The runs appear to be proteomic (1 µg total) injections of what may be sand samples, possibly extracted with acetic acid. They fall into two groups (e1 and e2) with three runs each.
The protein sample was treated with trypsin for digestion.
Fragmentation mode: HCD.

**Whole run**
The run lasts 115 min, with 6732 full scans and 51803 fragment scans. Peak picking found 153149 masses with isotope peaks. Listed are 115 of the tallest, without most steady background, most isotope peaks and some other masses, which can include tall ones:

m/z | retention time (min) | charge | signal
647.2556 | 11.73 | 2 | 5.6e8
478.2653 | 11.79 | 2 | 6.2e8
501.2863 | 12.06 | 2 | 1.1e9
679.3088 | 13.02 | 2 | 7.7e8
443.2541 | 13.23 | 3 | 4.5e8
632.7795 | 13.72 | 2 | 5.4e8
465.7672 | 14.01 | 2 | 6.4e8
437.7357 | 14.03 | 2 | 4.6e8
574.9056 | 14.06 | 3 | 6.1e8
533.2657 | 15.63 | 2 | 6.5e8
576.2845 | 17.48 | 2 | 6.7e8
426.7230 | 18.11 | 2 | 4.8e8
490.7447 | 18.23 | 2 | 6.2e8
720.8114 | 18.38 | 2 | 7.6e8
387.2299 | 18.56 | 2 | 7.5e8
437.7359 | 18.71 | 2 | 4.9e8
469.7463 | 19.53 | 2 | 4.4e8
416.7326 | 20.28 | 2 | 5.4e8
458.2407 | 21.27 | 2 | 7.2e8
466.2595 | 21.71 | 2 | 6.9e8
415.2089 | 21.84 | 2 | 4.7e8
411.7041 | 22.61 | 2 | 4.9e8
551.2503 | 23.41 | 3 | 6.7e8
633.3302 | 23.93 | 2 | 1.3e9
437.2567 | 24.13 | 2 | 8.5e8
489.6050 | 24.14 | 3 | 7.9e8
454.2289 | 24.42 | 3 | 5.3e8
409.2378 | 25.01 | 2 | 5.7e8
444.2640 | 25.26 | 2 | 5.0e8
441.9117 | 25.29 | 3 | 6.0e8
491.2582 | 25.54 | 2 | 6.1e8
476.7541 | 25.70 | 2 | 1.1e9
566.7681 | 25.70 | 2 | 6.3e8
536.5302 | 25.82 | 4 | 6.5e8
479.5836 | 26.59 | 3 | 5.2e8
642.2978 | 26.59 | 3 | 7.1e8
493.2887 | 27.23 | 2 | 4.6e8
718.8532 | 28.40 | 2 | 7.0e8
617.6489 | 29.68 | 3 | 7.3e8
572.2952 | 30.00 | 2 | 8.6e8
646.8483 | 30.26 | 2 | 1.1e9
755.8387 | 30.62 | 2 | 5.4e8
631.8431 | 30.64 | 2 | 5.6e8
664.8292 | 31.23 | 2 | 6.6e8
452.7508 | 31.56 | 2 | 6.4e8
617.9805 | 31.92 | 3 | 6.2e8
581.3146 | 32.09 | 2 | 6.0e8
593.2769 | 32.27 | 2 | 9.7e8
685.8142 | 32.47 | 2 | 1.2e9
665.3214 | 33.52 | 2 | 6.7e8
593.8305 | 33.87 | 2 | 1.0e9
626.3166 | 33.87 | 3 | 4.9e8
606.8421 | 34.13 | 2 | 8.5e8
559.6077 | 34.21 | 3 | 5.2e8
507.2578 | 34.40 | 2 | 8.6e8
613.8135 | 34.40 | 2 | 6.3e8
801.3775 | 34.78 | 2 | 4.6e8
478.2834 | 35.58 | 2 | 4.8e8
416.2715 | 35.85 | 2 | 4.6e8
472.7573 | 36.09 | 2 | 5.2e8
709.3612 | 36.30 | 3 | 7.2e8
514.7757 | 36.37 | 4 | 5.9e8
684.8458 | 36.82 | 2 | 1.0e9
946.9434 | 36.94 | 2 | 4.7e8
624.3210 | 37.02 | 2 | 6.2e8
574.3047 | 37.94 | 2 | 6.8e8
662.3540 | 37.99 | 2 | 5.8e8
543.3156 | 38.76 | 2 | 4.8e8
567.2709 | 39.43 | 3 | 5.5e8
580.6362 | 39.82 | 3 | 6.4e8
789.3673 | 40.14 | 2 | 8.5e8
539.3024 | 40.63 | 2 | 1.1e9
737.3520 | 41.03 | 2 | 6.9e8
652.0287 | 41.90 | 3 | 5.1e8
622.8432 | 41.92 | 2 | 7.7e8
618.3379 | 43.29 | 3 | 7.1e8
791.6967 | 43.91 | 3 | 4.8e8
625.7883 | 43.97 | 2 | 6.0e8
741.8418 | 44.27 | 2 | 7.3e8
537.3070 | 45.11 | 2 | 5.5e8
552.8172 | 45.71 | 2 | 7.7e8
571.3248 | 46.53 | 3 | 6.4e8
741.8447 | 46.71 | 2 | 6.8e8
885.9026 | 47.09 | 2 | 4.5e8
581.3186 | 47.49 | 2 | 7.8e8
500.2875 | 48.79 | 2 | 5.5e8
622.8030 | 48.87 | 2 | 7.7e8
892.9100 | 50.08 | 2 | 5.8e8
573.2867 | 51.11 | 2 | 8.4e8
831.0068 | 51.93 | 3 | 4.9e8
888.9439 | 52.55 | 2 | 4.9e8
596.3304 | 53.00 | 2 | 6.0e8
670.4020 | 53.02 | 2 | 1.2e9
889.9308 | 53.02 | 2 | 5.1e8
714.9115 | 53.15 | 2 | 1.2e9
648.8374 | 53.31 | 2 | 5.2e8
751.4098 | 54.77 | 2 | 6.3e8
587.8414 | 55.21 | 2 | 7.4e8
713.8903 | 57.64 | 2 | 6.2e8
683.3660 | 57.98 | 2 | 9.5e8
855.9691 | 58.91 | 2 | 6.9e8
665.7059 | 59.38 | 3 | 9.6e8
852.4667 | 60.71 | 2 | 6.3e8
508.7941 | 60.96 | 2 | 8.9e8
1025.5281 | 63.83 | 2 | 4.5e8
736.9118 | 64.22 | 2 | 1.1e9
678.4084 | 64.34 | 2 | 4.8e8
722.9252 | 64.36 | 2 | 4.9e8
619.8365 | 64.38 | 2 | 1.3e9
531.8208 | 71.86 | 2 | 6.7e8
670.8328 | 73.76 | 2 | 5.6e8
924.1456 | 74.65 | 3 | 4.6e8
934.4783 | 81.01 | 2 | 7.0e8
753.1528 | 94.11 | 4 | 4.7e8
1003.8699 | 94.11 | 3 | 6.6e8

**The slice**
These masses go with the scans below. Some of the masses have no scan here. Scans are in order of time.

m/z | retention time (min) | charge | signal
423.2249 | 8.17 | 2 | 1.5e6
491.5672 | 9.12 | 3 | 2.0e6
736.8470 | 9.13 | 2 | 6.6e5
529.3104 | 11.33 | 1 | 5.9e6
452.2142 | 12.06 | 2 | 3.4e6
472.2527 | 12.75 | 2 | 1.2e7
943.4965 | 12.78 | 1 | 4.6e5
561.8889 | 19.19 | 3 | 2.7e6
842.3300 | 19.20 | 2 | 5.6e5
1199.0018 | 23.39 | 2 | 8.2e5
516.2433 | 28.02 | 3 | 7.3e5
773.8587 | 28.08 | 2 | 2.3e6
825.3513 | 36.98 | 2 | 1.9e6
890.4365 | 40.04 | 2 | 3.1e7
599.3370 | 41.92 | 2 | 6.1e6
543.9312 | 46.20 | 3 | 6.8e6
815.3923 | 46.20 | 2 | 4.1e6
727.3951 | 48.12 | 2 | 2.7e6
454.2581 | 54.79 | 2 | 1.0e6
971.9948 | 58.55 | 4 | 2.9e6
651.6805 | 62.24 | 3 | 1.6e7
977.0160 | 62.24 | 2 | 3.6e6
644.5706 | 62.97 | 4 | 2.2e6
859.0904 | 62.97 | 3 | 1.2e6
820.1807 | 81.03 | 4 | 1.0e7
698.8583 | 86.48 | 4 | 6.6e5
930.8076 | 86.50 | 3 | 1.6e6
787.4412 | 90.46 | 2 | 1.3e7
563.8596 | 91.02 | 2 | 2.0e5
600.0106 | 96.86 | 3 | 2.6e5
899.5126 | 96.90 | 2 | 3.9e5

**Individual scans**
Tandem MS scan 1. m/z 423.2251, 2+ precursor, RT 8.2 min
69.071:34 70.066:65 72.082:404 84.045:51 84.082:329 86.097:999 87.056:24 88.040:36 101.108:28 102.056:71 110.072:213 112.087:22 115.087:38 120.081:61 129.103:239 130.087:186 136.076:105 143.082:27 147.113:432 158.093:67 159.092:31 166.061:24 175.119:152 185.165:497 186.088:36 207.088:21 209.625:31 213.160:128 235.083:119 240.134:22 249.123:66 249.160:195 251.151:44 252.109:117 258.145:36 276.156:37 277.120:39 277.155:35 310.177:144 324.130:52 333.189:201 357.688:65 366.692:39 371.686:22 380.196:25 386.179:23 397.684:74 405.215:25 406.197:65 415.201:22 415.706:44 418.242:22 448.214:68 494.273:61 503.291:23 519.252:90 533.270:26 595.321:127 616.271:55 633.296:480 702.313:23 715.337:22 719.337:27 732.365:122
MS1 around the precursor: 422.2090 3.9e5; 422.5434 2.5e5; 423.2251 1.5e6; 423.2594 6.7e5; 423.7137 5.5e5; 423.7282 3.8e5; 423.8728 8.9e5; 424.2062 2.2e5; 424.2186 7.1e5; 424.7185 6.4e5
Plausible peptides: {"IVNADASR": "probable"}
Fragment assignments: Imm-L/I (86.097) | a2 (185.165) | y6 (633.296) | Imm-V (72.082) | y3 (333.189) | y1 (175.119) | b3-NH3 (310.177) | b2 (213.160) | y7 (732.365) | y5 (519.252) | y4 (448.214) | y1-NH3 (158.093) | y6-NH3 (616.271) | int NA (186.088) | Imm-D (88.040) | Imm-N (87.056) | y7-NH3 (715.337) | Imm-R-NH3 (112.087)

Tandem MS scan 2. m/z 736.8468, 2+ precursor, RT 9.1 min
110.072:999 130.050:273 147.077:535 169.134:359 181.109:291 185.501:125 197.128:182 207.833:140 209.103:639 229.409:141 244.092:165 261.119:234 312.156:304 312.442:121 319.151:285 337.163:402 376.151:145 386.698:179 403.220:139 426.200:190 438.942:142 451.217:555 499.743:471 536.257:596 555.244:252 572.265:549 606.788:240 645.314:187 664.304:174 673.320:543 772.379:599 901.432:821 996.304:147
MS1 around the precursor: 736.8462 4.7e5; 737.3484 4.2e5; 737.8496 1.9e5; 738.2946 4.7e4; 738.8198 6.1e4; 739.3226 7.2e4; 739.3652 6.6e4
Plausible peptides: {"HAQAQHVEPVDNQ": "secure"}
Fragment assignments: Imm-H (110.072) | b8 (901.432) | b2 (209.103) | b7 (772.379) | b5 (536.257) | b8(2+) (451.217) | y5 (572.265) | b6 (673.320) | y1 (147.077) | b9(2+) (499.743) | b3 (337.163) | int PV-CO (169.134) | int PVD (312.156) | a2 (181.109) | b3-H2O (319.151) | y1-NH3 (130.050) | y5-NH3 (555.244) | b11(2+) (606.788) | y2 (261.119) | int PVDN (426.200) | int PV (197.128) | b7(2+) (386.698) | y2-NH3 (244.092) | y3 (376.151)

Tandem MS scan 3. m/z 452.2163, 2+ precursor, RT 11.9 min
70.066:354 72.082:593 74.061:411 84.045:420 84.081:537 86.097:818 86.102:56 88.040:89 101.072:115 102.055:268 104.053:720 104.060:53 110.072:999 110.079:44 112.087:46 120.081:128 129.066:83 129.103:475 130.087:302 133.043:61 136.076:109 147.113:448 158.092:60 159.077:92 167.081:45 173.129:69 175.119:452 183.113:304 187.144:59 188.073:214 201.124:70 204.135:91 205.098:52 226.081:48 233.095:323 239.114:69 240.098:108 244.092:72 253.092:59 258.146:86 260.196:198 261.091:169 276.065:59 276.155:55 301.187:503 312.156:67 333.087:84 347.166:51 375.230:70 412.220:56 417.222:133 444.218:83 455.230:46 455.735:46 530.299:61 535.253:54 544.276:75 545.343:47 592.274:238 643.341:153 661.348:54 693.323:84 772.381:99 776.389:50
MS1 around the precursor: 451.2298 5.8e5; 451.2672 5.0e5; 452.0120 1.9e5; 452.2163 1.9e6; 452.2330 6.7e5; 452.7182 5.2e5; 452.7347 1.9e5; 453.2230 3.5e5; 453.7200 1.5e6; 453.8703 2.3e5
Plausible peptides: {"MEVDQPGK": "secure"}
Fragment assignments: Imm-M (104.053) | Imm-V (72.082) | Imm-K-NH3 (84.081) | y3 (301.187) | y1-H2O (129.103) | y1 (147.113) | Imm-E-H2O (84.045) | Imm-P (70.066) | a2 (233.095) | y1-NH3 (130.087) | Imm-E (102.055) | b2 (261.091) | y6 (643.341) | Imm-Q (101.072) | y7 (772.381) | y2 (204.135) | Imm-D (88.040) | y5 (544.276) | y4-NH3 (412.220)

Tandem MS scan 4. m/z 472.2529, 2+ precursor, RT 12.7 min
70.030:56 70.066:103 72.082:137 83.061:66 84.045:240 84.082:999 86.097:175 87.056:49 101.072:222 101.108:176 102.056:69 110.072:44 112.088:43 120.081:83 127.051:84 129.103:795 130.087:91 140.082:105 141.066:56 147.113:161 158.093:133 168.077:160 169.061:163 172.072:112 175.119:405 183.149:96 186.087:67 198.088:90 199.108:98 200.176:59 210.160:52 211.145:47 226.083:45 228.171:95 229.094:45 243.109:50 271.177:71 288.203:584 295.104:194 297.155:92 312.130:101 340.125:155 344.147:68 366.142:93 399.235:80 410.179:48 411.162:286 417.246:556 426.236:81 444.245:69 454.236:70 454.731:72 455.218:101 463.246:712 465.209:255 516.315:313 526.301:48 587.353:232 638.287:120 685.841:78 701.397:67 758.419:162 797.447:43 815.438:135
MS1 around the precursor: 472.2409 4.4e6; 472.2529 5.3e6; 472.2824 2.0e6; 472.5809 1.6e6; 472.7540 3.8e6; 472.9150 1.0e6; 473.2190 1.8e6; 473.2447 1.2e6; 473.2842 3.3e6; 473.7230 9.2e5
Plausible peptides: {"QGGNAVEIR": "secure"}
Fragment assignments: precursor-H2O(2+) (463.246) | y2 (288.203) | y3 (417.246) | y1 (175.119) | y4 (516.315) | b5-NH3 (411.162) | Imm-E-H2O (84.045) | y5 (587.353) | a1 (101.072) | Imm-L/I (86.097) | b2-NH3 (169.061) | y7 (758.419) | b2-H2O (168.077) | b4-NH3 (340.125) | Imm-V (72.082) | y8 (815.438) | a2 (158.093) | b7-H2O (638.287) | int GN (172.072) | y3-H2O (399.235) | y2-NH3 (271.177) | Imm-E (102.056) | y6 (701.397) | b2 (186.087) | b3 (243.109) | Imm-N (87.056) | b5-H2O (410.179) | b3-NH3 (226.083) | int GGN (229.094) | Imm-R-NH3 (112.088)

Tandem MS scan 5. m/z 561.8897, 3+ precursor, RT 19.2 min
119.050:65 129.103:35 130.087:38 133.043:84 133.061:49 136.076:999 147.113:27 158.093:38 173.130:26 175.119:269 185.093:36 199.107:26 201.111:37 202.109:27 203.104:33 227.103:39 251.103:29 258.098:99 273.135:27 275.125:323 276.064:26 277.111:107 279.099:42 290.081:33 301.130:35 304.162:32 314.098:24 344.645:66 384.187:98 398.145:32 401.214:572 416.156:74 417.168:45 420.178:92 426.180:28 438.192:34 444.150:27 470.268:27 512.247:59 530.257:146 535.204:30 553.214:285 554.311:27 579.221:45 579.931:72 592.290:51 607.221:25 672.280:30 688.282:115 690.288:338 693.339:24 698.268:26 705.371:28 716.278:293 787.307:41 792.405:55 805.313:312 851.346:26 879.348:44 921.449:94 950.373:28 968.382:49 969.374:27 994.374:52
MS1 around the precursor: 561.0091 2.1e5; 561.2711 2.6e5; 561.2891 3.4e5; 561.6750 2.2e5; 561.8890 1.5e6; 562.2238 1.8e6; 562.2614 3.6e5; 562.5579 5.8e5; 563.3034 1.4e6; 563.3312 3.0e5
Plausible peptides: {"HHYDYYDC[Carbamidomethyl]EPER": "secure"}
Fragment assignments: Imm-Y (136.076) | y3 (401.214) | y5 (690.288) | b2 (275.125) | y6 (805.313) | b5 (716.278) | b4 (553.214) | y1 (175.119) | y4 (530.257) | a5 (688.282) | b4(2+) (277.111) | y3-NH3 (384.187) | b3-H2O (420.178) | Imm-C(cam) (133.043) | int HYD (416.156) | y4-H2O (512.247) | b7 (994.374) | y7 (968.382) | int HYDY (579.221) | b6 (879.348) | int YD (279.099) | y6-H2O (787.307) | int EP (227.103) | y1-NH3 (158.093) | y3(2+) (201.111) | int HY (301.130) | b3 (438.192) | int C[Carbamidomethyl]E (290.081) | y2 (304.162) | b4-H2O (535.204) | y5-H2O (672.280) | int YD-CO (251.103) | y7-H2O (950.373) | int HY-CO (273.135) | b5-H2O (698.268) | a6 (851.346) | int DC[Carbamidomethyl] (276.064) | int EP-CO (199.107)

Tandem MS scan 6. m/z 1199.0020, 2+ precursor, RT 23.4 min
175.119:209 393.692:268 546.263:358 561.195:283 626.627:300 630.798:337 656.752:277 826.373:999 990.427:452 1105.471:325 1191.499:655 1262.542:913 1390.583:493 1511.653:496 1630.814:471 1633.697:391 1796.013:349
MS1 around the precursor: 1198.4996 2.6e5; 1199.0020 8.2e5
Plausible peptides: {"GYENNWNQQASNSNQDNQER picked at isotope +1": "favoured", "GYENNWN[Deamidated]QQASNSNQDNQER": "outside chance", "GYENNWNQ[Deamidated]QASNSNQDNQER": "outside chance"}
The 1 Da shift has two readings: isotope or deamidation.
Fragment assignments, taking the likeliest candidate: y11 (1262.542) | y10 (1191.499) | y12 (1390.583) | y8 (990.427) | y4 (546.263) | b5-NH3 (561.195) | y1 (175.119)

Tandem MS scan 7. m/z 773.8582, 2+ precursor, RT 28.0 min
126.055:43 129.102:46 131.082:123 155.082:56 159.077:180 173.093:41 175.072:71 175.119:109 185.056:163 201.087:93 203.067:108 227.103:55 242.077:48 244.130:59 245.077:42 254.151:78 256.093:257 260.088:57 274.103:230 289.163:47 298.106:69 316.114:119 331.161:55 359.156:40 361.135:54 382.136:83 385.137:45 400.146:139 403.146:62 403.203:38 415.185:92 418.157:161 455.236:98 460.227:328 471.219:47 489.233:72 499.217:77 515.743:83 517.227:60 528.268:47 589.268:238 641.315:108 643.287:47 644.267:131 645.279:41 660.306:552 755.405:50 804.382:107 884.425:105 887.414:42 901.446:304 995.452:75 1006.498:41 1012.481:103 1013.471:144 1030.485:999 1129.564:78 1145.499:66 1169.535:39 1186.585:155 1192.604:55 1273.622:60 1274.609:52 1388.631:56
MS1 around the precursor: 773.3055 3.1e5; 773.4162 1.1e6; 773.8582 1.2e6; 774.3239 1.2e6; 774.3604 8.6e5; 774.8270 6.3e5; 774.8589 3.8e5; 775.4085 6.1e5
Plausible peptides: {"SADSGVEQLAEGNNR": "secure"}
Fragment assignments: y9 (1030.485) | y6 (660.306) | y4 (460.227) | y8 (901.446) | b3-H2O (256.093) | y5 (589.268) | b3 (274.103) | b2 (159.077) | int DS-H2O (185.056) | b5 (418.157) | y11 (1186.585) | y9-NH3 (1013.471) | b5-H2O (400.146) | a2 (131.082) | y1 (175.119) | int DS (203.067) | y8-NH3 (884.425) | y9-H2O (1012.481) | int AE (201.087) | y9(2+) (515.743) | y10 (1129.564) | b6-H2O (499.217) | a6 (489.233) | int DS-CO (175.072) | b6 (517.227) | y12 (1273.622) | int SGV (244.130) | int DSG (260.088) | y13 (1388.631) | b4 (361.135) | int DSG-H2O (242.077) | y2 (289.163) | y6-NH3 (643.287) | b9 (887.414) | int AE-CO (173.093) | int DSGV (359.156) | y11-NH3 (1169.535) | y3 (403.203)

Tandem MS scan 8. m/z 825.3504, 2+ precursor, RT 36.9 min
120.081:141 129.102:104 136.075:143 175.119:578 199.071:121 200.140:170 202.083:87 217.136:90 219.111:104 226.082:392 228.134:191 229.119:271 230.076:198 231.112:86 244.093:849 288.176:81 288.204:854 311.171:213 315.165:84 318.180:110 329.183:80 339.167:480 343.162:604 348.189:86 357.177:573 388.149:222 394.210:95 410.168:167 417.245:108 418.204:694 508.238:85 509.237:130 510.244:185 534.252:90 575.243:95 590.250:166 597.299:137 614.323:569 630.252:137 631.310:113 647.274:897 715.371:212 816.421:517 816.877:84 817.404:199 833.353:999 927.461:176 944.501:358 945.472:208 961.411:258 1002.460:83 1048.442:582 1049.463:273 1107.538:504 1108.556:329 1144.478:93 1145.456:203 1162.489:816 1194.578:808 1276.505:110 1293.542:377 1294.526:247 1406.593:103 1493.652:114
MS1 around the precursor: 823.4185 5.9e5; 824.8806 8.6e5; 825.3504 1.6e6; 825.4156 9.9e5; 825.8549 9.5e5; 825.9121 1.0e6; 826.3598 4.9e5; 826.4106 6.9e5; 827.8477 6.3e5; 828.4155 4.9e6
Plausible peptides: {"ENLMNSQWGGDGGER": "secure"}
Fragment assignments: y8 (833.353) | y7 (647.274) | b2 (244.093) | y11 (1162.489) | y4 (418.204) | y10 (1048.442) | y1 (175.119) | b3 (357.177) | b3-H2O (339.167) | b2-H2O (226.082) | y9 (961.411) | y11-NH3 (1145.456) | int GGD (230.076) | int NL (228.134) | int NL-CO (200.140) | y6 (590.250) | y7-NH3 (630.252) | y12-NH3 (1276.505) | y11-H2O (1144.478) | int NS (202.083) | a3 (329.183)
Likely interfering peptide: IDNLSYQTTPNDLR (2+, m/z 825.41): b2 (229.119) | y2 (288.204) | b3 (343.162) | y5 (614.323) | y6 (715.371) | y7 (816.421) | y9 (1107.538) | y10 (1194.578)

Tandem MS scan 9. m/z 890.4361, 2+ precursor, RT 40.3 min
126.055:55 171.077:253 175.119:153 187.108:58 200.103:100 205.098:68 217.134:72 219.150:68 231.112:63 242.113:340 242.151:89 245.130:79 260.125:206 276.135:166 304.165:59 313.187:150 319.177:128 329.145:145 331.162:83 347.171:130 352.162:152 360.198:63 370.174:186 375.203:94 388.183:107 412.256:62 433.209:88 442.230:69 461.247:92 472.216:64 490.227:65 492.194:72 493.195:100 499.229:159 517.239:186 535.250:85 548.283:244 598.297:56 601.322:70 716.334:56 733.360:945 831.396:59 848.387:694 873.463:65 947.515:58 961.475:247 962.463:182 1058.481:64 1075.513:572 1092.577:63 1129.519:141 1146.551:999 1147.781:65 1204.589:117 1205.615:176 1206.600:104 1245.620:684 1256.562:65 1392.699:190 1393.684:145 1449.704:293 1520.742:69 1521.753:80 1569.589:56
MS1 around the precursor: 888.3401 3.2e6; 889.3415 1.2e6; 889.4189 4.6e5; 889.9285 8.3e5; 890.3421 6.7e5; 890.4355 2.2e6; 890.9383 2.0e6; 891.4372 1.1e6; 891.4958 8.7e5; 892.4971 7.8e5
Plausible peptides: {"STAAGFVANIDGQSTNAR": "secure"}
Fragment assignments: y11 (1146.551) | y7 (733.360) | y8 (848.387) | y12 (1245.620) | y10 (1075.513) | b3-H2O (242.113) | y14 (1449.704) | b2-H2O (171.077) | y9 (961.475) | y5 (548.283) | b3 (260.125) | y13 (1392.699) | b5-H2O (370.174) | b6-H2O (517.239) | int AGF (276.135) | y1 (175.119) | y11-NH3 (1129.519) | int AAGF (347.171) | b5 (388.183) | int AAG (200.103) | int AGFV (375.203) | y4 (461.247) | b6 (535.250) | b4 (331.162) | y15 M+1 (1521.753) | y15 (1520.742) | int GF (205.098) | y10-NH3 (1058.481) | y3 (360.198) | int GFV (304.165) | y7-NH3 (716.334)

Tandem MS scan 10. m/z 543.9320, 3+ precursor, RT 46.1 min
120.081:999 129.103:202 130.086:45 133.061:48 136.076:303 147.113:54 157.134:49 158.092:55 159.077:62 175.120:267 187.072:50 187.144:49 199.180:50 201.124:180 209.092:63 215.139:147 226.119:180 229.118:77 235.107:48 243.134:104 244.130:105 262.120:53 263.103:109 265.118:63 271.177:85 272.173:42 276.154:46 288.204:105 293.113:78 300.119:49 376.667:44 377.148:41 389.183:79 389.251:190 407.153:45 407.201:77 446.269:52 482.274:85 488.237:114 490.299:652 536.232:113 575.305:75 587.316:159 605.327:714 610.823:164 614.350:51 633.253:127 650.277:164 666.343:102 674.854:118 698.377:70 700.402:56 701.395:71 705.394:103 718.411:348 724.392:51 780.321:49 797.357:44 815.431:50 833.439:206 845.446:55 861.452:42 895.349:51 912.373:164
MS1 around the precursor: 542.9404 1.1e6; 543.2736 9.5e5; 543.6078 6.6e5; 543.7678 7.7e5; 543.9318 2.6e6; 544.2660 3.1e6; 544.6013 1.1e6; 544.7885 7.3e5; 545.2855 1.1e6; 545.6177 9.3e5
Plausible peptides: {"DKYENFDLDTTLR": "secure"}
Fragment assignments: Imm-F (120.081) | y5 (605.327) | y4 (490.299) | y6 (718.411) | Imm-Y (136.076) | y1 (175.120) | y7 (833.439) | y3 (389.251) | b2-H2O (226.119) | int DL-CO (201.124) | b5 (650.277) | b7 (912.373) | y5-H2O (587.316) | int TL (215.139) | b5-NH3 (633.253) | b4 (536.232) | int FD (263.103) | b2 (244.130) | y2 (288.204) | y2-NH3 (271.177) | b3-H2O (389.183) | int YE (293.113) | int DL (229.118) | int YE-CO (265.118) | y6-H2O (700.402) | y1-NH3 (158.092) | int NF (262.120) | b7-NH3 (895.349) | y7-H2O (815.431) | b6-NH3 (780.321) | int TL-CO (187.144) | int FD-CO (235.107) | b6 (797.357) | int NFD (377.148)

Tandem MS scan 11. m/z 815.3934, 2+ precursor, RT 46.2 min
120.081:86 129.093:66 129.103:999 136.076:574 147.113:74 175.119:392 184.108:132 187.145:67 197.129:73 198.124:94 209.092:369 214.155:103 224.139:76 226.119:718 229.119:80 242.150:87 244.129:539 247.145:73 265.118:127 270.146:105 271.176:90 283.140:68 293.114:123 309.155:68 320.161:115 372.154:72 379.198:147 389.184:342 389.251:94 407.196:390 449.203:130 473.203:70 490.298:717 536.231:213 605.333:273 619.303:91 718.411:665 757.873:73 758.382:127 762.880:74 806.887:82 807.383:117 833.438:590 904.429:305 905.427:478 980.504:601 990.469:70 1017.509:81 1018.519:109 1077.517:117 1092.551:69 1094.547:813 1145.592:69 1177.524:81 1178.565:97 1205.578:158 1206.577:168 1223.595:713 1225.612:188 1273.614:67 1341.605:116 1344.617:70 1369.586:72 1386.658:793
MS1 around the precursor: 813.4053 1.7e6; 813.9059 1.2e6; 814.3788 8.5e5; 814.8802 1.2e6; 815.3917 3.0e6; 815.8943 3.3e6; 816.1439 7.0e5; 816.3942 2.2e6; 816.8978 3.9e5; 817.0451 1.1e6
The same neutral mass as scan 10, in a different charge state and at about the same time. Shared peaks include scan 10's b2, b4, y1, y3, y4, y5, y6 and y7.
Plausible peptides: {"DKYENFDLDTTLR": "secure"}
Fragment assignments: y9 (1094.547) | y11 (1386.658) | b2-H2O (226.119) | y4 (490.298) | y10 (1223.595) | y6 (718.411) | y8 (980.504) | y7 (833.438) | Imm-Y (136.076) | b2 (244.129) | y1 (175.119) | b3 (407.196) | b3-H2O (389.184) | y5 (605.333) | b4 (536.231) | y10-NH3 (1206.577) | y10-H2O (1205.578) | a3 (379.198) | int YE-CO (265.118) | int YE (293.114) | y9-NH3 (1077.517) | precursor-NH3(2+) M+1 (807.383) | y3 (389.251) | y2-NH3 (271.176) | Imm-F (120.081) | precursor-NH3(2+) (806.887) | int DL (229.119) | y12(2+) (757.873)

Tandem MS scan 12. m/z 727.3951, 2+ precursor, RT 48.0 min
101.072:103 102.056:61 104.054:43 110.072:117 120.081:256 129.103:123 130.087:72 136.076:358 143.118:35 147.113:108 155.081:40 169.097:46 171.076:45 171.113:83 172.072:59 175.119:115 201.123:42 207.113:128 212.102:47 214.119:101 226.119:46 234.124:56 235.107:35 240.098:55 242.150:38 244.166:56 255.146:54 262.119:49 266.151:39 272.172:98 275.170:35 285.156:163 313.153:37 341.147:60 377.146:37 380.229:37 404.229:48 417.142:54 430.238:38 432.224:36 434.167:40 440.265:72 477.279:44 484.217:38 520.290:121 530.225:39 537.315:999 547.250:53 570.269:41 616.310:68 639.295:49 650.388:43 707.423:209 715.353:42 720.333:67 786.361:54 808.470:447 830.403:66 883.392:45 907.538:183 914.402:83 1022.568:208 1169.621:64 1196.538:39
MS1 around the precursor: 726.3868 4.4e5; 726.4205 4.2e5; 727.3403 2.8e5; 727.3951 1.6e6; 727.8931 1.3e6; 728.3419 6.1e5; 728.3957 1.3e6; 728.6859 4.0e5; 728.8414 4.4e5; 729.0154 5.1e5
Plausible peptides: {"LGNFDVTGIPPAPR": "secure"}
Fragment assignments: y5 (537.315) | y8 (808.470) | Imm-F (120.081) | y7 (707.423) | y10 (1022.568) | y9 (907.538) | b3 (285.156) | y5-NH3 (520.290) | y1 (175.119) | y2 (272.172) | b2 (171.113) | y4 (440.265) | int GN (172.072) | int NF-CO (234.124) | y2-NH3 (255.146) | b5 (547.250) | int NF (262.119) | a4 (404.229) | int PA (169.097) | int VT (201.123) | int GNFD (434.167) | int PPA (266.151) | b5-NH3 (530.225) | int NFD (377.146) | b4 (432.224) | a2 (143.118)

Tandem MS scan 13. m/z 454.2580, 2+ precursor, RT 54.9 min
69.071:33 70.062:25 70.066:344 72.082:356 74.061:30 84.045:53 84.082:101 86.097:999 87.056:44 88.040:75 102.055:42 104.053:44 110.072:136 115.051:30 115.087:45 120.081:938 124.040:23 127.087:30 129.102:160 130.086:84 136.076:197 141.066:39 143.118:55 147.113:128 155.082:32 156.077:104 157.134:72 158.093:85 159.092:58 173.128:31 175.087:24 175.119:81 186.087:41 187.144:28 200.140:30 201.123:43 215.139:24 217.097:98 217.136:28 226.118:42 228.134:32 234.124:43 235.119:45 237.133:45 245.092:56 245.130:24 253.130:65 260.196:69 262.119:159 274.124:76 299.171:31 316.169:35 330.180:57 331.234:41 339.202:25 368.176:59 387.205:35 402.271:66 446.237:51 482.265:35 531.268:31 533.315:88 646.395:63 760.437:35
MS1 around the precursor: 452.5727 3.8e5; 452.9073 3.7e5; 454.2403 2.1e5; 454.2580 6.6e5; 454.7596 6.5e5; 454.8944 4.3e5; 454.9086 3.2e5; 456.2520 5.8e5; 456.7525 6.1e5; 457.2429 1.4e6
Plausible peptides: {"FNIMAALK": "secure"}
Fragment assignments: Imm-L/I (86.097) | Imm-F (120.081) | y1-H2O (129.102) | b2 (262.119) | y1 (147.113) | Imm-K-NH3 (84.082) | y5 (533.315) | y1-NH3 (130.086) | int MAA (274.124) | y2 (260.196) | y4 (402.271) | y6 (646.395) | b2-NH3 (245.092) | Imm-N (87.056) | Imm-M (104.053) | a2 (234.124) | y3 (331.234) | int IMA (316.169) | int IMAA (387.205) | y7 (760.437) | int NI (228.134) | int NI-CO (200.140) | int IM-CO (217.136) | int IM (245.130)

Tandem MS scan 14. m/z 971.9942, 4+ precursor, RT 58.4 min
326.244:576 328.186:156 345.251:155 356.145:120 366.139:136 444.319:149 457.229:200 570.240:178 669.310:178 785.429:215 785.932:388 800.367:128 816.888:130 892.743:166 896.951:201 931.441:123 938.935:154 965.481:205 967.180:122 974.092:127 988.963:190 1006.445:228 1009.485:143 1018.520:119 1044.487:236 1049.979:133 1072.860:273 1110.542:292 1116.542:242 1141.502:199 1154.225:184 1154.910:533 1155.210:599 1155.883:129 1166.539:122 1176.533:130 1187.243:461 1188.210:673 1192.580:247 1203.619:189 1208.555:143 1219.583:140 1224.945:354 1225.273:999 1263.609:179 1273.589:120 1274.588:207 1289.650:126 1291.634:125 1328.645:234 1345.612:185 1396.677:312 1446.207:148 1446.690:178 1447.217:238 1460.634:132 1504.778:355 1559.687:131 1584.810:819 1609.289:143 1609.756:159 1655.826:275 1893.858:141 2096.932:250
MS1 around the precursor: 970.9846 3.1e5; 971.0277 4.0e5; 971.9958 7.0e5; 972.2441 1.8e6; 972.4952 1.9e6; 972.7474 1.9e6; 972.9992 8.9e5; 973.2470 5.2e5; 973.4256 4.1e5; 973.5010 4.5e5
Plausible peptides: {"IVIVDEPEVVHEAAPEEVHHAPEEVEEAEEVVVVK": "probable"}
Fragment assignments: y33(3+) M+1 (1225.273) | y14 (1584.810) | b3 (326.244) | y32(3+) (1187.243) | y33(3+) (1224.945) | y25(2+) (1396.677) | y15 (1655.826) | y29(3+) (1072.860) | y21(2+) (1192.580) | b24(2+) (1328.645) | y17(2+) (965.481) | y16(2+) (896.951) | int IVDE (457.229) | y31(3+) (1154.225) | y23(2+) (1263.609) | int IVD (328.186) | y3 (345.251) | y4 (444.319) | y26(2+) (1446.207) | y22-NH3(2+) (1219.583) | y25(3+) (931.441) | int EPE (356.145)

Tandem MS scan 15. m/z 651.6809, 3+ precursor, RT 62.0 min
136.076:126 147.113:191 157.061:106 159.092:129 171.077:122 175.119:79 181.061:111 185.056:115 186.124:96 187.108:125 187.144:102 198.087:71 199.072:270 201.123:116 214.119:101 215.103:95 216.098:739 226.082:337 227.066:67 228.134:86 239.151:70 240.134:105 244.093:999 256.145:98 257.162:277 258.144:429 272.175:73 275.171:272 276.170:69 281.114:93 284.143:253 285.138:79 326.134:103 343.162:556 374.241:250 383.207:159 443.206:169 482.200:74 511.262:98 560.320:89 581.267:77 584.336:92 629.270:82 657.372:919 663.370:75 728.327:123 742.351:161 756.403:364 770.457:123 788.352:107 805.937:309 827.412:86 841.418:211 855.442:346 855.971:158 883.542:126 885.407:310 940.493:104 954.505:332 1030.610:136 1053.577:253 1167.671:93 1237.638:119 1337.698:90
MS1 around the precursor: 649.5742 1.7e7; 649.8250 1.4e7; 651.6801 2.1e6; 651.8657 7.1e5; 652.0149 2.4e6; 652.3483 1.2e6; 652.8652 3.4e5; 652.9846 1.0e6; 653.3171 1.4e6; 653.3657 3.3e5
Plausible peptides: {"NEVVGEGTHFLIPWVQK": "secure"}
Fragment assignments: b2 (244.093) | y5 (657.372) | a2 (216.098) | b3 (343.162) | y2-NH3 (258.144) | y13(2+) (756.403) | b2-H2O (226.082) | y14(2+) (805.937) | y2-H2O (257.162) | y2 (275.171) | y3 (374.241) | y1 (147.113) | int GTHF (443.206) | int PWV (383.207) | y8 (1030.610) | Imm-W (159.092) | y7 (883.542) | y6 (770.457) | b3-NH3 (326.134) | y9 (1167.671) | y9(2+) (584.336) | y4 (560.320) | int VQ (228.134) | y11(2+) (663.370) | b2-NH3 (227.066)

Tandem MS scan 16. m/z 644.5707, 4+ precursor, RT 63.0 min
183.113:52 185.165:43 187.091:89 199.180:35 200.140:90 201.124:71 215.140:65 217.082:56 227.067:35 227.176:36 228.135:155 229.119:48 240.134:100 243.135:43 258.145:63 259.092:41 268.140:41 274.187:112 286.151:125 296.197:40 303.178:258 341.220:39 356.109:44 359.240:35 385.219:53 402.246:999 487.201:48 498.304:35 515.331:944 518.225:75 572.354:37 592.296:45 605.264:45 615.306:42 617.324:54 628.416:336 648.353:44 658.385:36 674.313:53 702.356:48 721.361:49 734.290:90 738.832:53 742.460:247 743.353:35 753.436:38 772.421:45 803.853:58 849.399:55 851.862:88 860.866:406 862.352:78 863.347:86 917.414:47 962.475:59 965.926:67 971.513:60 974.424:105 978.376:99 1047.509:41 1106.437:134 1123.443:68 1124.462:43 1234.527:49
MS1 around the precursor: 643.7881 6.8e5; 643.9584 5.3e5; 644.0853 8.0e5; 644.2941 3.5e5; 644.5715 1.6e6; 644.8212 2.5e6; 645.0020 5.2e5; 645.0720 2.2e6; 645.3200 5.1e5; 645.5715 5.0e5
Plausible peptides: {"KEEMSEEDQKLEEDLNLLVQR": "secure"}
Fragment assignments: y3 (402.246) | y4 (515.331) | b14(2+) (860.866) | y5 (628.416) | y2 (303.178) | y6 (742.460) | int LN (228.135) | b9 (1106.437) | y2-NH3 (286.151) | b16(2+) (974.424) | b2-H2O (240.134) | b8 (978.376) | int LN-CO (200.140) | b14-H2O(2+) (851.862) | b7 (863.347) | b4 (518.225) | int DL-CO (201.124) | b16-NH3(2+) (965.926) | int LE-CO (215.140) | b2 (258.145) | int SE (217.082) | y3-NH3 (385.219) | b12(2+) (738.832) | b11(2+) (674.313) | b10 (1234.527) | int LEED (487.201) | int DL (229.119) | b15(2+) (917.414) | b5 (605.264) | int LE (243.135) | int EE (259.092) | int LNL (341.220) | int LL (227.176) | y4-NH3 (498.304) | int LL-CO (199.180)

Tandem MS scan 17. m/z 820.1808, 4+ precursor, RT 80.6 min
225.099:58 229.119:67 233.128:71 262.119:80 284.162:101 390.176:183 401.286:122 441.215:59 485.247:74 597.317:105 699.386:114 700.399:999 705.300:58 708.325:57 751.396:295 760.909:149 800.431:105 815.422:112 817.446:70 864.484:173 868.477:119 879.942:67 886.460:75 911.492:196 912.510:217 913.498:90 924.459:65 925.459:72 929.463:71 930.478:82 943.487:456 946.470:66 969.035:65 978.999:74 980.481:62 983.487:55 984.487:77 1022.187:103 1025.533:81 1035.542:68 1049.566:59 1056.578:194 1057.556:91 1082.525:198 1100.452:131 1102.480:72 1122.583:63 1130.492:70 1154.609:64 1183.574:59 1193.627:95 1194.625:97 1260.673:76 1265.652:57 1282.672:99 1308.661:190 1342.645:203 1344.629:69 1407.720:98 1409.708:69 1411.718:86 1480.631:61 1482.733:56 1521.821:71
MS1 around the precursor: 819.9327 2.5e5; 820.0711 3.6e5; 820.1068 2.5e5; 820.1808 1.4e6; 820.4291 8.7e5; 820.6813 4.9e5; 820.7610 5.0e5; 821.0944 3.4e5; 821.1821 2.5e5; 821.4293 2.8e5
Plausible peptides: unknown
Several fragments fit a peptide of similar m/z: VLLDSMHGATGPYISTILVDHLGADPSDLLR (4+, m/z 819.93): y3 (401.286) | y6 (700.399) | y7 (815.422) | y8 (886.460) | b9 (924.459) | y9 (943.487) | b11 (1082.525) | y11 (1193.627) | y12 (1308.661) | b13 (1342.645) | y13 (1407.720)

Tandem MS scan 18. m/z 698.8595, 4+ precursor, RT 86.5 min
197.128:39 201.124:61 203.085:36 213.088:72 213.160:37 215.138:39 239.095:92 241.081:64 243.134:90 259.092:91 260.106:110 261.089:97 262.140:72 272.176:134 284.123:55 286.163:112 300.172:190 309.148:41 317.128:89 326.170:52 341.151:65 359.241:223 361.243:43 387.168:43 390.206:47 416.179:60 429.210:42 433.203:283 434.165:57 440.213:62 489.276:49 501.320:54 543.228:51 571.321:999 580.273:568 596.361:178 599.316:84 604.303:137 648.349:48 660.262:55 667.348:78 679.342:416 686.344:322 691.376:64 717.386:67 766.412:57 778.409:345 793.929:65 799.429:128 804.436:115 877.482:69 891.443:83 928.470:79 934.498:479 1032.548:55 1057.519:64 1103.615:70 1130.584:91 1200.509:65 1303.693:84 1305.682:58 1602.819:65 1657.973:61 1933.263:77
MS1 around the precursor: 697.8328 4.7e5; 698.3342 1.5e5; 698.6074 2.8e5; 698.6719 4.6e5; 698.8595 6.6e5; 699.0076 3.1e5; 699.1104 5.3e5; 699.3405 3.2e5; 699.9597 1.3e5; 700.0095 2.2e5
Plausible peptides: {"IWEAVLPHLETLEAMEELDPDALR picked at isotope +2": "probable"}
Fragment assignments: y5 (571.321) | y6 (686.344) | y3 (359.241) | b2 (300.172) | a2 (272.176) | y7 (799.429) | y5(2+) (286.163) | b5 (599.316) | y8 (928.470) | int PHLETL (691.376) | y9 (1057.519) | b13(2+) (766.412) | int PDA (284.123) | int LDP (326.170) | int WEA (387.168) | b3 (429.210)

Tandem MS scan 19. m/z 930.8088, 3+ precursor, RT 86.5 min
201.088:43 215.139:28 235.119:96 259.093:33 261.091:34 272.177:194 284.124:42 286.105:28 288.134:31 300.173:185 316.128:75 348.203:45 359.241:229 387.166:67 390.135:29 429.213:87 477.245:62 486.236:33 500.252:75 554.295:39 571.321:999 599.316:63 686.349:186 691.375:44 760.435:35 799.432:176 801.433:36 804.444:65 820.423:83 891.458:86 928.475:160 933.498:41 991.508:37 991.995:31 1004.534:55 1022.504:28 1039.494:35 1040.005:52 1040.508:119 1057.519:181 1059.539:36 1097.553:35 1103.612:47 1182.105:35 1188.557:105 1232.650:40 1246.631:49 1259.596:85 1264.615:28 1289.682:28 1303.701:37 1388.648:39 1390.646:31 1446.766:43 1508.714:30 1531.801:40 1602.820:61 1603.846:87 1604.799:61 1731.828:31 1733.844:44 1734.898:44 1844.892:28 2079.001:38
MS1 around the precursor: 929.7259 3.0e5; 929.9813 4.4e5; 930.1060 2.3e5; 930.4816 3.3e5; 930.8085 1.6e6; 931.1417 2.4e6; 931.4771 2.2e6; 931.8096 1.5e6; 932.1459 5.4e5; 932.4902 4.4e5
Plausible peptides: {"IWEAVLPHLETLEAMEELDPDALR": "secure"}
Fragment assignments: y5 (571.321) | y3 (359.241) | a2 (272.177) | y6 (686.349) | b2 (300.173) | y9 (1057.519) | y7 (799.432) | y8 (928.475) | y18(2+) M+1 (1040.508) | y10 (1188.557) | int PH (235.119) | b3 (429.213) | y11 (1259.596) | b4 (500.252) | int WE (316.128) | int WEA (387.166) | b5 (599.316) | int PHLE (477.245) | y18(2+) (1040.005) | int LPH (348.203) | int PHLETL (691.375) | int EA (201.088) | int PDA (284.124) | b13 (1531.801) | y5-NH3 (554.295) | y12 (1388.648) | y18 (2079.001) | y9-H2O (1039.494) | int ME (261.091) | int WEAV (486.236) | int EE (259.093) | int WE-CO (288.134) | y15 (1731.828) | int MEE (390.135) | y16 (1844.892) | b11 (1289.682) | int TL (215.139)

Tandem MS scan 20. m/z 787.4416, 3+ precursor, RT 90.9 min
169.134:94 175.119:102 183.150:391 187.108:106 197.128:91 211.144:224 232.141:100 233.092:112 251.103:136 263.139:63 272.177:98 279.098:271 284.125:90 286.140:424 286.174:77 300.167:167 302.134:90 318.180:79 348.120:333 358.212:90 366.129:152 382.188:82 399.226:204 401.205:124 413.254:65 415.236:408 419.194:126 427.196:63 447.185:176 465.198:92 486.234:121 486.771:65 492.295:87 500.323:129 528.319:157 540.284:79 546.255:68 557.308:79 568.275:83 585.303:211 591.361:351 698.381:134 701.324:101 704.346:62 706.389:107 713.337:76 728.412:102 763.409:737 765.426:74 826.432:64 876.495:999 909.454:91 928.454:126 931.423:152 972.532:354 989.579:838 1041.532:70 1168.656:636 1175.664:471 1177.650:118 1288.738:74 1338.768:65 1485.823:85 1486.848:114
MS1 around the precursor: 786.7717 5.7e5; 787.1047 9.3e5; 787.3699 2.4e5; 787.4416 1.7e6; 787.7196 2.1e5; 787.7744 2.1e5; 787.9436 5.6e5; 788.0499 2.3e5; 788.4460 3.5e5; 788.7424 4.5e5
Plausible peptides: {"YDSVVVPIFGIPVPFHISMIK picked at isotope +2": "probable"}
Fragment assignments: y10 (1168.656) | int PIFG (415.236) | y8 (972.532) | y5 (591.361) | b3-H2O (348.120) | b2 (279.098) | b4-H2O (447.185) | int PIFGI (528.319) | b3 (366.129) | a2 (251.103) | int DSVV (401.205) | y6 (728.412) | b4 (465.198) | int PIF (358.212) | int DSV-H2O (284.125) | int DSV (302.134) | y13 (1485.823) | int PFH (382.188) | int IFG (318.180) | b5-H2O (546.255) | y8(2+) (486.771) | y12 (1338.768)

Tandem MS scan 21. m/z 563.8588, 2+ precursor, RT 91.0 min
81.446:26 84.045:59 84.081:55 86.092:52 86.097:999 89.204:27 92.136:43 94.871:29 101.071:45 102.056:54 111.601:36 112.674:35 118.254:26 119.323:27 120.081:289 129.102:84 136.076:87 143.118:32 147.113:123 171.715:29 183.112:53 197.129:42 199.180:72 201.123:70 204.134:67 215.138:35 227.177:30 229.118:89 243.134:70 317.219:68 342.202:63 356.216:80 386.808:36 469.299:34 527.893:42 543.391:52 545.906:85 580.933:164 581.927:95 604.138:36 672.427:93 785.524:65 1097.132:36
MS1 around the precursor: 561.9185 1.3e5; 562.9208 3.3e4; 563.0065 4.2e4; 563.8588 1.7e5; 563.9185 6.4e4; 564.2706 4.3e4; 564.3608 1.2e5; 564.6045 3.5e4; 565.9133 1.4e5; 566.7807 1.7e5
Plausible peptides: {"LDIIEIILGK": "secure"}
Fragment assignments: Imm-L/I (86.097) | y1 (147.113) | y6 (672.427) | b2 (229.118) | y1-H2O (129.102) | int IIE (356.216) | int II-CO (199.180) | int IE (243.134) | a2 (201.123) | y3 (317.219) | y2 (204.134) | b3 (342.202) | Imm-E-H2O (84.045) | Imm-K-NH3 (84.081) | Imm-E (102.056) | y5 (543.391) | int IE-CO (215.138) | int IIEI (469.299) | int II (227.177)

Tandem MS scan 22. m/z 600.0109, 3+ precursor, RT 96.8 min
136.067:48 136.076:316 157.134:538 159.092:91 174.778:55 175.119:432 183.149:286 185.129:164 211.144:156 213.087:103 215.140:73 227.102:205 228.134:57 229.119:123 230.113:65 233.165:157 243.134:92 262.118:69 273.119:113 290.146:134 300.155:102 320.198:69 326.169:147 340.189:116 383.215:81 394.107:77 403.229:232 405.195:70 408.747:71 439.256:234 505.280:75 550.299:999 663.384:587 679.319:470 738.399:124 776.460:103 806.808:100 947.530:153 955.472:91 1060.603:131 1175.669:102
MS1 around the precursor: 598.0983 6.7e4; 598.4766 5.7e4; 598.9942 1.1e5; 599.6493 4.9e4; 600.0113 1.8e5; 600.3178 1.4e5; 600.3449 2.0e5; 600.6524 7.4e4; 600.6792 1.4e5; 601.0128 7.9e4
Plausible peptides: {"AIDPIIDLGNLLFIDR": "secure"}
Fragment assignments: y4 (550.299) | y5 (663.384) | a2 (157.134) | y1 (175.119) | int PI-CO (183.149) | int IDPI (439.256) | y3 (403.229) | b2 (185.129) | int PI (211.144) | y8 (947.530) | int IDP (326.169) | y2 (290.146) | y9 (1060.603) | b7 (738.399) | int ID (229.119) | y2-NH3 (273.119) | int DP (213.087) | y6 (776.460) | b3 (300.155) | int NL (228.134)

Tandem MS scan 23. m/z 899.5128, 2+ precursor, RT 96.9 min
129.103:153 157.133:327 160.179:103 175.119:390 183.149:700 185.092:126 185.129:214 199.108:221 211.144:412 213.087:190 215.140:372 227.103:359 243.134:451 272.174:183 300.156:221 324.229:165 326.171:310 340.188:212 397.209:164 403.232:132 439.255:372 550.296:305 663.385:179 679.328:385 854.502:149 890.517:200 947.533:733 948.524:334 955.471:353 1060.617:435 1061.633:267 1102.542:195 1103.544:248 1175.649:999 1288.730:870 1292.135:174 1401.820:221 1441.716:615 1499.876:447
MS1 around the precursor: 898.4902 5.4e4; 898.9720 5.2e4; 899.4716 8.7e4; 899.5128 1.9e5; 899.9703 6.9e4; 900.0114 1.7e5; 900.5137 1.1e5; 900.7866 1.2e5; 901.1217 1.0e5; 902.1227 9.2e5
Same neutral mass as scan 22, in a different charge state and at about the same time. Recurring here: that scan's b2, b3, y1, y3, y4, y5, y8 and y9.
Plausible peptides: {"AIDPIIDLGNLLFIDR": "secure"}
Fragment assignments: y10 (1175.649) | y11 (1288.730) | y8 (947.533) | int PI-CO (183.149) | y9 (1060.617) | int PI (211.144) | y1 (175.119) | int IDPI (439.255) | a2 (157.133) | int IDP (326.171) | y4 (550.296) | y12 (1401.820) | b3 (300.156) | b2 (185.129) | y7 (890.517) | int DP (213.087) | y5 (663.385) | int PII (324.229) | b4 (397.209) | y3 (403.232) | int DP-CO (185.092)

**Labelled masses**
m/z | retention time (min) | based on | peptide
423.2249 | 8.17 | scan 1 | IVNADASR
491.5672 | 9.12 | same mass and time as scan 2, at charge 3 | HAQAQHVEPVDNQ
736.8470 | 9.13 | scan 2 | HAQAQHVEPVDNQ
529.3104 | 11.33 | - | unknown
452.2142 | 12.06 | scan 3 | MEVDQPGK
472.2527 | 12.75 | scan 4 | QGGNAVEIR
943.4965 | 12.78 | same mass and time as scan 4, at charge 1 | QGGNAVEIR
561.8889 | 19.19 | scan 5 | HHYDYYDC[Carbamidomethyl]EPER
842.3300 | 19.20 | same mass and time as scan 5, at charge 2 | HHYDYYDC[Carbamidomethyl]EPER
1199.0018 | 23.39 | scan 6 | GYENNWNQQASNSNQDNQER picked at isotope +1 (uncertain)
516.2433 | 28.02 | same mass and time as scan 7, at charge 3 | SADSGVEQLAEGNNR
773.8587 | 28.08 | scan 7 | SADSGVEQLAEGNNR
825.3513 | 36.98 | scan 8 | ENLMNSQWGGDGGER
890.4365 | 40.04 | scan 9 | STAAGFVANIDGQSTNAR
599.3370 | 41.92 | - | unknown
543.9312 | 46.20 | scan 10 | DKYENFDLDTTLR
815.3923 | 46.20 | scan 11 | DKYENFDLDTTLR
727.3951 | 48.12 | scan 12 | LGNFDVTGIPPAPR
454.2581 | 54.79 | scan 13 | FNIMAALK
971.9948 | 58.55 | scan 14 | IVIVDEPEVVHEAAPEEVHHAPEEVEEAEEVVVVK
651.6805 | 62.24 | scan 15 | NEVVGEGTHFLIPWVQK
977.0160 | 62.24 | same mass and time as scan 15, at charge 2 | NEVVGEGTHFLIPWVQK
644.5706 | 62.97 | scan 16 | KEEMSEEDQKLEEDLNLLVQR
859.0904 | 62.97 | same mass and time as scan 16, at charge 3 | KEEMSEEDQKLEEDLNLLVQR
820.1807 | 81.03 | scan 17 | unknown
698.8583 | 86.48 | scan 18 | IWEAVLPHLETLEAMEELDPDALR picked at isotope +2
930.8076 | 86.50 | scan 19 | IWEAVLPHLETLEAMEELDPDALR
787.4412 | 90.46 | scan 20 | YDSVVVPIFGIPVPFHISMIK picked at isotope +2
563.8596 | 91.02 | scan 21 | LDIIEIILGK
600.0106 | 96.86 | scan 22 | AIDPIIDLGNLLFIDR
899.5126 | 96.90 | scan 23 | AIDPIIDLGNLLFIDR